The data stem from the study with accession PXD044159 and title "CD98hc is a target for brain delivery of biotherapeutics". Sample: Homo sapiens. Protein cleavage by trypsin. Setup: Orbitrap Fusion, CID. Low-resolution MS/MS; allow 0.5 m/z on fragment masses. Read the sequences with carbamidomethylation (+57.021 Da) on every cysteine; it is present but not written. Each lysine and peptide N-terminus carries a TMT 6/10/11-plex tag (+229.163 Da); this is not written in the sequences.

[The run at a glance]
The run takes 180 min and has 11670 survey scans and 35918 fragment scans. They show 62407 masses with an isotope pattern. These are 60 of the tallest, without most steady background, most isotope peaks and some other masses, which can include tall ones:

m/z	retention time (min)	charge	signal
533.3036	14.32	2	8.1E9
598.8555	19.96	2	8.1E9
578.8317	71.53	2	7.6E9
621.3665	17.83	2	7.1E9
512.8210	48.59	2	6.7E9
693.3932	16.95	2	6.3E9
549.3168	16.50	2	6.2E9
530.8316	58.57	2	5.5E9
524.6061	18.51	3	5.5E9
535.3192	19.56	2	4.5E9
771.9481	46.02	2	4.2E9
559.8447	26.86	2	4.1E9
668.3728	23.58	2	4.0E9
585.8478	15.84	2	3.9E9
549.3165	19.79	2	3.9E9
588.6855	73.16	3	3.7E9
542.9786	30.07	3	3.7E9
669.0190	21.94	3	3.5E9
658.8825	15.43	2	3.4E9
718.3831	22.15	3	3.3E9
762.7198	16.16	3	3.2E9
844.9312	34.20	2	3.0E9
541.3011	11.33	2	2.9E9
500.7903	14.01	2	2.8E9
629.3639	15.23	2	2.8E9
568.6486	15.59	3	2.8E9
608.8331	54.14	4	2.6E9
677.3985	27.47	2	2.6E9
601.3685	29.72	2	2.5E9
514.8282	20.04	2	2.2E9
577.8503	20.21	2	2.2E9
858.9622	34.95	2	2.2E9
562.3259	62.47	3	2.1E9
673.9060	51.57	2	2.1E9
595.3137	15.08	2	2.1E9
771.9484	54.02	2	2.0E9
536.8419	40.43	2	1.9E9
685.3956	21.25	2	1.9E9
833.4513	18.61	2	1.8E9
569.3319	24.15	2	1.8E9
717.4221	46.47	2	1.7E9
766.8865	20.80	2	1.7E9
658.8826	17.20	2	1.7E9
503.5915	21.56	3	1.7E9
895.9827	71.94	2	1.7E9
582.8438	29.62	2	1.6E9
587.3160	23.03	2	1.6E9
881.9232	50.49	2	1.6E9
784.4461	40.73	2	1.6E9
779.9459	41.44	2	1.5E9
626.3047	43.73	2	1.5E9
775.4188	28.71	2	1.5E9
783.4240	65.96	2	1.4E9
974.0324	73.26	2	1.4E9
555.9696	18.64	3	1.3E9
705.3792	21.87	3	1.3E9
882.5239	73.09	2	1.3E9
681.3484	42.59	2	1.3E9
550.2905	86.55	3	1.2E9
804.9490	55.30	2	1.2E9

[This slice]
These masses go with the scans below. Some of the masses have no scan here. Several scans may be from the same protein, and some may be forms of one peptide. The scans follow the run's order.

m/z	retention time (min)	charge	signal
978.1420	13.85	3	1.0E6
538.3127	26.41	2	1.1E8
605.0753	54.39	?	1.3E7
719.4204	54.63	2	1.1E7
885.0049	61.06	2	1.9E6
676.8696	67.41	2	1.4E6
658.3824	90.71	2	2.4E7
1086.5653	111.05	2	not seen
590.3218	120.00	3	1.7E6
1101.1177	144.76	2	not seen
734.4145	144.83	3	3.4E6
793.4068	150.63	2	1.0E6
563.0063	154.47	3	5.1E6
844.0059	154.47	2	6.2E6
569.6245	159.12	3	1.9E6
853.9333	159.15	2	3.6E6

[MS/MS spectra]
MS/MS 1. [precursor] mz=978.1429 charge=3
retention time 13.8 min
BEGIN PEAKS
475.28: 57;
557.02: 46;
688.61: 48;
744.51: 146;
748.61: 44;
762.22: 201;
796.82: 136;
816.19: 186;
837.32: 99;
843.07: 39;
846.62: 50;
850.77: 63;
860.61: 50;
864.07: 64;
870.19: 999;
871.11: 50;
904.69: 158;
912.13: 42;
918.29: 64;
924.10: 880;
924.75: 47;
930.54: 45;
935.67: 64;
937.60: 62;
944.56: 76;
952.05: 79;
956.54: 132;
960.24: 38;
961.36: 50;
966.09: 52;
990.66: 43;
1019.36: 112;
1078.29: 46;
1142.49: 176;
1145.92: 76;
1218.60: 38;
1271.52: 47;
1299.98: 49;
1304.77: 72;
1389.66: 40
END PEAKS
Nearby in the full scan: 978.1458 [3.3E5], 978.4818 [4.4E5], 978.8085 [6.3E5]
Marked peaks: none
ID: not identified

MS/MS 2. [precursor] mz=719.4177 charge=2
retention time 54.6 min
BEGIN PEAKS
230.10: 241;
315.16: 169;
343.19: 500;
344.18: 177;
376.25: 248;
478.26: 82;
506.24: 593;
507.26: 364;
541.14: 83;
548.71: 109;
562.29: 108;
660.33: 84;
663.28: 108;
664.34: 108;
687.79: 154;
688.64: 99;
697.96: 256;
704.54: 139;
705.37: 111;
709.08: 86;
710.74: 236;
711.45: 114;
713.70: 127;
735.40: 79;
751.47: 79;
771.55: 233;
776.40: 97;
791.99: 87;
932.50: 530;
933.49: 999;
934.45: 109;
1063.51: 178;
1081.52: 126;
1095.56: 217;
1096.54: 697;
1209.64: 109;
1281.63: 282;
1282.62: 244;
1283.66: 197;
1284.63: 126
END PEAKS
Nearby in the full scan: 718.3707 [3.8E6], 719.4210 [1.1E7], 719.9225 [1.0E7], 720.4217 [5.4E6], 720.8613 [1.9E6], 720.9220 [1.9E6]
Marked peaks: a1 315.16, b1 343.19, y1 376.25, a2 478.26, b2 506.24, y3 562.29, y4 663.28, b4 704.54, y7 932.50, b7 933.49, b7 iso1 934.45, y8 1095.56
ID: IYPTATGEK - 90%
Protein: Tyrosine-protein phosphatase non-receptor type 12 (PTPN12, Q05209)

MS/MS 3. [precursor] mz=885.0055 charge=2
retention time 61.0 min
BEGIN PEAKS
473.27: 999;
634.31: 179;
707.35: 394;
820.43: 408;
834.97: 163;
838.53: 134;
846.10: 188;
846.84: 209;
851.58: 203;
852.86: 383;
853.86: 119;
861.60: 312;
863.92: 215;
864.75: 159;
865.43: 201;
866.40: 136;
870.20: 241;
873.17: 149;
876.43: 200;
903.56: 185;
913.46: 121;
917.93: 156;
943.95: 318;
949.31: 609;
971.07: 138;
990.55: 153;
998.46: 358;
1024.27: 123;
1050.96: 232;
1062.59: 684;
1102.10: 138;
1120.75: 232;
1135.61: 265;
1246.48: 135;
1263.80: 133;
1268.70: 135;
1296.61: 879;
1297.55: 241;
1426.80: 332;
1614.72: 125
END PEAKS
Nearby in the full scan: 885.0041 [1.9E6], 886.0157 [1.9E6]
Marked peaks: y2 473.27, b3 634.31, y4 707.35, y5 820.43, y6 or b6 949.31, b7 1062.59, y8 1135.61, y9 1263.80, b9 1296.61, b9 iso1 1297.55, y10 1426.80
ID: IYQGEELPHPK - 99%
Protein: Atlastin-2 (ATL2, Q8NHH9) (or a close relative)

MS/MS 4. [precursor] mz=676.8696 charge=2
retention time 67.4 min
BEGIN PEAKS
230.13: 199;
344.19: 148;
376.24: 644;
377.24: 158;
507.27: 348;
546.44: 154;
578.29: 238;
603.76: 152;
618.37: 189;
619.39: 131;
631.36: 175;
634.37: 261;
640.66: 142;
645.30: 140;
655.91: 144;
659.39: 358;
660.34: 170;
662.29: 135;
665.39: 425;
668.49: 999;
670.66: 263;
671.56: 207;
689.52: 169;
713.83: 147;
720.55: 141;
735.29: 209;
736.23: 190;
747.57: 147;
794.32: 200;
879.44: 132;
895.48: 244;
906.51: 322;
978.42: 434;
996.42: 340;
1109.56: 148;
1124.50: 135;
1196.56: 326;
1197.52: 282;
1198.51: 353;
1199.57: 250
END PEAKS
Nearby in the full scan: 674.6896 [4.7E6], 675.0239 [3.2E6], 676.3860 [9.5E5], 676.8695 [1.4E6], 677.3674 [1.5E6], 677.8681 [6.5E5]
Marked peaks: b1 344.19, y1 376.24, y1 iso1 377.24, a3 578.29, y3 618.37, b4 735.29, y4 747.57
ID: NMMEIEK - 95%
Protein: Solute carrier family 12 member 4 (SLC12A4, Q9UP95)

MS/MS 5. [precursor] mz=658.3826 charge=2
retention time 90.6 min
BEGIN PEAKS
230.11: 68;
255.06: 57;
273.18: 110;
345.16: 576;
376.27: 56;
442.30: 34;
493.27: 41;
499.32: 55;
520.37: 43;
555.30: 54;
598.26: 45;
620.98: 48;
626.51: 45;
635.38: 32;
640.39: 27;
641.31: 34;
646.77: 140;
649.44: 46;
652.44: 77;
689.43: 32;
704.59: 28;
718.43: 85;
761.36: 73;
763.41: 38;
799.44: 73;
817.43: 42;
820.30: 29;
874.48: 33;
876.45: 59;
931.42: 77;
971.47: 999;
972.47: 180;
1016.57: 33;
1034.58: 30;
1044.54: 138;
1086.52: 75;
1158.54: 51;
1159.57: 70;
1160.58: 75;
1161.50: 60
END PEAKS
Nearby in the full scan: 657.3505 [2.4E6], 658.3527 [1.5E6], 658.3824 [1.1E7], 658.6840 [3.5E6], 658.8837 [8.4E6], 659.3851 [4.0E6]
Marked peaks: y2-NH3 255.06, b1 345.16, y5 499.32, b3 555.30, y6 598.26, precursor-H2O++ 649.44, b4 718.43, y7 761.36, b5-H2O 799.44, b5 817.43, b7 931.42, y9 971.47, y9 iso1 972.47, a8 1016.57, b8 1044.54
ID: DPIYVGGLPR - 99%
Protein: Laminin subunit alpha-1 (LAMA1, P25391)

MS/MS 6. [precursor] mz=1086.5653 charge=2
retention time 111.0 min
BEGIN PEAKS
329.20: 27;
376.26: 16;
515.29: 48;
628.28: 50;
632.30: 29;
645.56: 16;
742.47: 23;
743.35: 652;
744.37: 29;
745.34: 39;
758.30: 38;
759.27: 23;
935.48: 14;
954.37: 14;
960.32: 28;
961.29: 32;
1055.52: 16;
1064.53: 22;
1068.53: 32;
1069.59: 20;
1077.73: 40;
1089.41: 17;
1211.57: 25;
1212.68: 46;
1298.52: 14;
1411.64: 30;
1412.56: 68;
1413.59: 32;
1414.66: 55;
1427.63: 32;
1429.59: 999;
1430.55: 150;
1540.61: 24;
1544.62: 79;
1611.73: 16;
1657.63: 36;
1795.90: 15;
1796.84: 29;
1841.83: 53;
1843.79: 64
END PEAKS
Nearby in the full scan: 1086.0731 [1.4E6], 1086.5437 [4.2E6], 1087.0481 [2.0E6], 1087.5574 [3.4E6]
Marked peaks: y1 376.26, b3 515.29, b5-NH3 742.47, y6 935.48, b7 961.29, y8 1211.57, y12 1657.63, b14 1796.84, y14 1841.83
ID: TPSQ(deam)DSDYINANFIK - 25% or TPSQDSDYIN(deam)ANFIK - 10% or TPSQDSDYINAN(deam)FIK - 5%
Protein: Tyrosine-protein phosphatase non-receptor type 12 (PTPN12, Q05209), if the peptide is right

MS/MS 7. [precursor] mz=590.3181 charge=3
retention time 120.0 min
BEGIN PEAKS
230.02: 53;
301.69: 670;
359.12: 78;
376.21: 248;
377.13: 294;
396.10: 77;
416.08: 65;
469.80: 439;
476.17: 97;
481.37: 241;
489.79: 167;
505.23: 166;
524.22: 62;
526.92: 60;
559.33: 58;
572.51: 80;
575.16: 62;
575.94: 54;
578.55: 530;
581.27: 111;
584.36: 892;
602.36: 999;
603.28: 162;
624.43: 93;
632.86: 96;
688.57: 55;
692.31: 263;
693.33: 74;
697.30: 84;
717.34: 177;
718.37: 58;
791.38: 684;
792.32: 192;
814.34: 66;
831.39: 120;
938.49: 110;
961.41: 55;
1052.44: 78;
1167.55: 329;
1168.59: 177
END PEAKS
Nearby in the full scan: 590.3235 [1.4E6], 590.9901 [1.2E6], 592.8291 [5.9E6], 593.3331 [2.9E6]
Marked peaks: y3++ 301.69, y1 376.21, b5++ 396.10, y5++ 416.08, b6++ 469.80, y6++ 489.79, y2 505.23, b7++ 526.92, y3 602.36, y3 iso1 603.28, b9++ 632.86, b4 692.31, b4 iso1 693.33, b10++ 697.30, y4 717.34, y4 iso1 718.37, b5 791.38, b5 iso1 792.32, y5-NH3 814.34, y5 831.39, b6 938.49, y6-NH3 961.41, b7 1052.44, b8 1167.55, b8 iso1 1168.59
ID: SFEVVFNDPEK - 90%
Protein: Thioredoxin-interacting protein (TXNIP, Q9H3M7)

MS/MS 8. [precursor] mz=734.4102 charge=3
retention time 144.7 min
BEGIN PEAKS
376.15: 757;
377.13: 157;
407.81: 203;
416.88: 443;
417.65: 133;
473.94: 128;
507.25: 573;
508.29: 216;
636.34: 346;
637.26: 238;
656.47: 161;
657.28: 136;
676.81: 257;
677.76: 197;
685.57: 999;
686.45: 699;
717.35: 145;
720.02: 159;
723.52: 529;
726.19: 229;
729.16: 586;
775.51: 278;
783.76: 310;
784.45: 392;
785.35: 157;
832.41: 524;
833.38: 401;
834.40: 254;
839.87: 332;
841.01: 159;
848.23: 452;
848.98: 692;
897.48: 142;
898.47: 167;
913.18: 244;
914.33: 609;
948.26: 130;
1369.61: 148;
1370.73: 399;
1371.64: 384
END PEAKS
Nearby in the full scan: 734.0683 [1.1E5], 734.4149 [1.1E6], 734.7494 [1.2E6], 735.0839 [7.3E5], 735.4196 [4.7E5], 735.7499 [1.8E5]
Marked peaks: y1 376.15, y1 iso1 377.13, y5++ 416.88, y6++ 473.94, y2 507.25, y2 iso1 508.29, y3 636.34, b4 656.47, b10-H2O++ or b10-NH3++ 676.81, b10++ 685.57, y4-H2O 717.35, b12++ 783.76, b5 784.45, b5 iso1 785.35, y5 832.41, b13++ 848.23, b6 897.48, b10 1369.61
ID: IITVQLDENNPVEMK - 99%
Protein: Laminin subunit alpha-1 (LAMA1, P25391)

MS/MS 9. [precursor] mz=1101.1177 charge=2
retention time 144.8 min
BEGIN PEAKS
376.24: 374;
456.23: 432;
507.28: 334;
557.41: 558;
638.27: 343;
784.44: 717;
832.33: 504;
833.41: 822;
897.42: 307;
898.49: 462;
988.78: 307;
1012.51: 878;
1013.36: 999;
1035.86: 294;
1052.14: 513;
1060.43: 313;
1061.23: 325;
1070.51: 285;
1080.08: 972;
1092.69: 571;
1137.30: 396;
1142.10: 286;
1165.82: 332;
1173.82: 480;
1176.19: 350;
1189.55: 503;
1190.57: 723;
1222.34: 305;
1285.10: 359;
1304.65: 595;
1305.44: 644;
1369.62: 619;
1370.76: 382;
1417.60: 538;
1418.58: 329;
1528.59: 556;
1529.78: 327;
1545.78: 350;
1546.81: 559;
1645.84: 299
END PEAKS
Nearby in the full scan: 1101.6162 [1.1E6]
Same neutral mass as scan 8, in a different charge state and at about the same time. The peaks in common include scan 8's b5, b6, b10, y1, y2 and y5.
Marked peaks: y1 376.24, b2 456.23, y2 507.28, b3 557.41, b4-H2O 638.27, b5 784.44, y5 832.33, b6 897.42, b7 1012.51, y7 1060.43, y8 1189.55, y9 1304.65, b10 1369.62, b10 iso1 1370.76, y10 1417.60, y10 iso1 1418.58, y11 1545.78
ID: IITVQLDENNPVEMK - 99%
Protein: Laminin subunit alpha-1 (LAMA1, P25391)

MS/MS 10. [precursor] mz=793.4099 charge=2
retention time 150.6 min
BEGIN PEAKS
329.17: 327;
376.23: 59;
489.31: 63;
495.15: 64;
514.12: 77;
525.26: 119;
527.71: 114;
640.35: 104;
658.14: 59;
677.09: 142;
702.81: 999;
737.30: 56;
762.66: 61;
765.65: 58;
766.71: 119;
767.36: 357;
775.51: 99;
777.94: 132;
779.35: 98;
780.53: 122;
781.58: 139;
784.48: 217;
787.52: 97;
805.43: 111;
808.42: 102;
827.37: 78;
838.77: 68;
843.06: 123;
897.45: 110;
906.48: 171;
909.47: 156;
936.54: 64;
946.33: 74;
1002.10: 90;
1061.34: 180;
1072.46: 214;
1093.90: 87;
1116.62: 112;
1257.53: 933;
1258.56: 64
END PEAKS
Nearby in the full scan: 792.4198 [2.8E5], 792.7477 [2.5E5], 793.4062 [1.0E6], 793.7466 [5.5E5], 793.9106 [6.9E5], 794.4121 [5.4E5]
Marked peaks: b1 or y2 329.17, y4 514.12, b3 525.26, b4 640.35, y5 677.09, b5 737.30, precursor-H2O++ 784.48, b6 808.42, b7 909.47, y8 946.33, y9 1061.34, b8 1072.46, y11 1257.53, y11 iso1 1258.56
ID: VPVDPATYGQFY - 99%
Protein: Gelsolin (GSN, P06396)

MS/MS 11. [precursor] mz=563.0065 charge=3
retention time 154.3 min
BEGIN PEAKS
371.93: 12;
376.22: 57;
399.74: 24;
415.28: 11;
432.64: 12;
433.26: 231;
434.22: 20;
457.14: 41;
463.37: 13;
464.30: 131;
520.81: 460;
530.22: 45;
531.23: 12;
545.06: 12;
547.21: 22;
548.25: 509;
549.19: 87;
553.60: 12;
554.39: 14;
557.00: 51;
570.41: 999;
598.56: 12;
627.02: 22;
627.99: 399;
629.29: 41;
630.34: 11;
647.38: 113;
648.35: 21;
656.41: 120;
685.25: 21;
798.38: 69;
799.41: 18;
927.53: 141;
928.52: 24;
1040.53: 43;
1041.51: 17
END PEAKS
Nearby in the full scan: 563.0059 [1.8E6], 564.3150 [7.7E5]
Marked peaks: y1 376.22, b6++ 399.74, y2 433.26, y2 iso1 434.22, b7++ 464.30, b8++ 520.81, y3 548.25, y3 iso1 549.19, precursor-H2O+++ 557.00, b9++ 570.41, b10++ 627.99, y4-H2O 629.29, y4-H2O iso1 630.34, y4 647.38, y4 iso1 648.35, b11++ 656.41, b5 685.25, b6 798.38, b6 iso1 799.41, b7 927.53, b7 iso1 928.52, b8 1040.53
ID: VDAIGLELVDGK - 99%
Protein: Laminin subunit alpha-1 (LAMA1, P25391)

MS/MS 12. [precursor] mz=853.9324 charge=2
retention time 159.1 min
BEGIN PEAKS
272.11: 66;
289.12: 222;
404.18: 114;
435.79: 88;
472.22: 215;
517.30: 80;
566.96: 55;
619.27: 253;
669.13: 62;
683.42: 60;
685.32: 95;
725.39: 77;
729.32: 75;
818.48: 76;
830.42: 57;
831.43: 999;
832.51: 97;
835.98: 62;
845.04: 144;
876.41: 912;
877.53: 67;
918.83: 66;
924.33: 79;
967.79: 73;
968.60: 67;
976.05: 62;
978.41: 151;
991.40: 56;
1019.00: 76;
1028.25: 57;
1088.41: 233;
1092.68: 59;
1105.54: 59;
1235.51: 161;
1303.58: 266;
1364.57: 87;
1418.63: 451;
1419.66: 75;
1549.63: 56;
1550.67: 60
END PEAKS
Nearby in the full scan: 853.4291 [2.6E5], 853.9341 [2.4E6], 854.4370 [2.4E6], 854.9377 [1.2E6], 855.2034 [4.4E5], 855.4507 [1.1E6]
Marked peaks: y2-NH3 272.11, y2 289.12, y3 404.18, b2 472.22, b3 619.27, y6 729.32, b5 831.43, b5 iso1 832.51, precursor-H2O++ 845.04, y7 876.41, y7 iso1 877.53, b6 978.41, y8 991.40, y9 1088.41, y10 1235.51, b9 1303.58, y11 1364.57, b10 1418.63, b10 iso1 1419.66
ID: LEFPDFPIDDNR - 99%
Protein: Laminin subunit alpha-1 (LAMA1, P25391)

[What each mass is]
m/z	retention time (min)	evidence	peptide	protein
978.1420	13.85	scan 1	unknown	-
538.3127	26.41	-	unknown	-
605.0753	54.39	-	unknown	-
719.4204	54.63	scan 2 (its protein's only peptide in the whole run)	IYPTATGEK	PTPN12 (rests on one peptide)
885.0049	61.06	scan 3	IYQGEELPHPK	ATL2 (or a close relative)
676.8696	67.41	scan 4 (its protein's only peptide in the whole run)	NMMEIEK	SLC12A4 (rests on one peptide)
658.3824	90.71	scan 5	DPIYVGGLPR	LAMA1
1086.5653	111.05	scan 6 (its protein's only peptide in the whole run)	TPSQ(deam)DSDYINANFIK (only a guess)	PTPN12, if the peptide is right (rests on one peptide)
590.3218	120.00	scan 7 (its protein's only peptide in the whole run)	SFEVVFNDPEK	TXNIP (rests on one peptide)
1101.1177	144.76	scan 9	IITVQLDENNPVEMK	LAMA1
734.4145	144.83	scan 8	IITVQLDENNPVEMK	LAMA1
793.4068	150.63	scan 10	VPVDPATYGQFY	GSN
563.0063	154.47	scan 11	VDAIGLELVDGK	LAMA1
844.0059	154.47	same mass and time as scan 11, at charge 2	VDAIGLELVDGK	LAMA1
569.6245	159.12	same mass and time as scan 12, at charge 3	LEFPDFPIDDNR	LAMA1
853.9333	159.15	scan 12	LEFPDFPIDDNR	LAMA1

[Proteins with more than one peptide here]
- Scans 5, 8, 9, 11 and 12: 4 peptides of Laminin subunit alpha-1 (LAMA1, P25391). These scans cover residues 2189-2200, 2432-2441, 2594-2608 and 2937-2948 of its 3075 residues.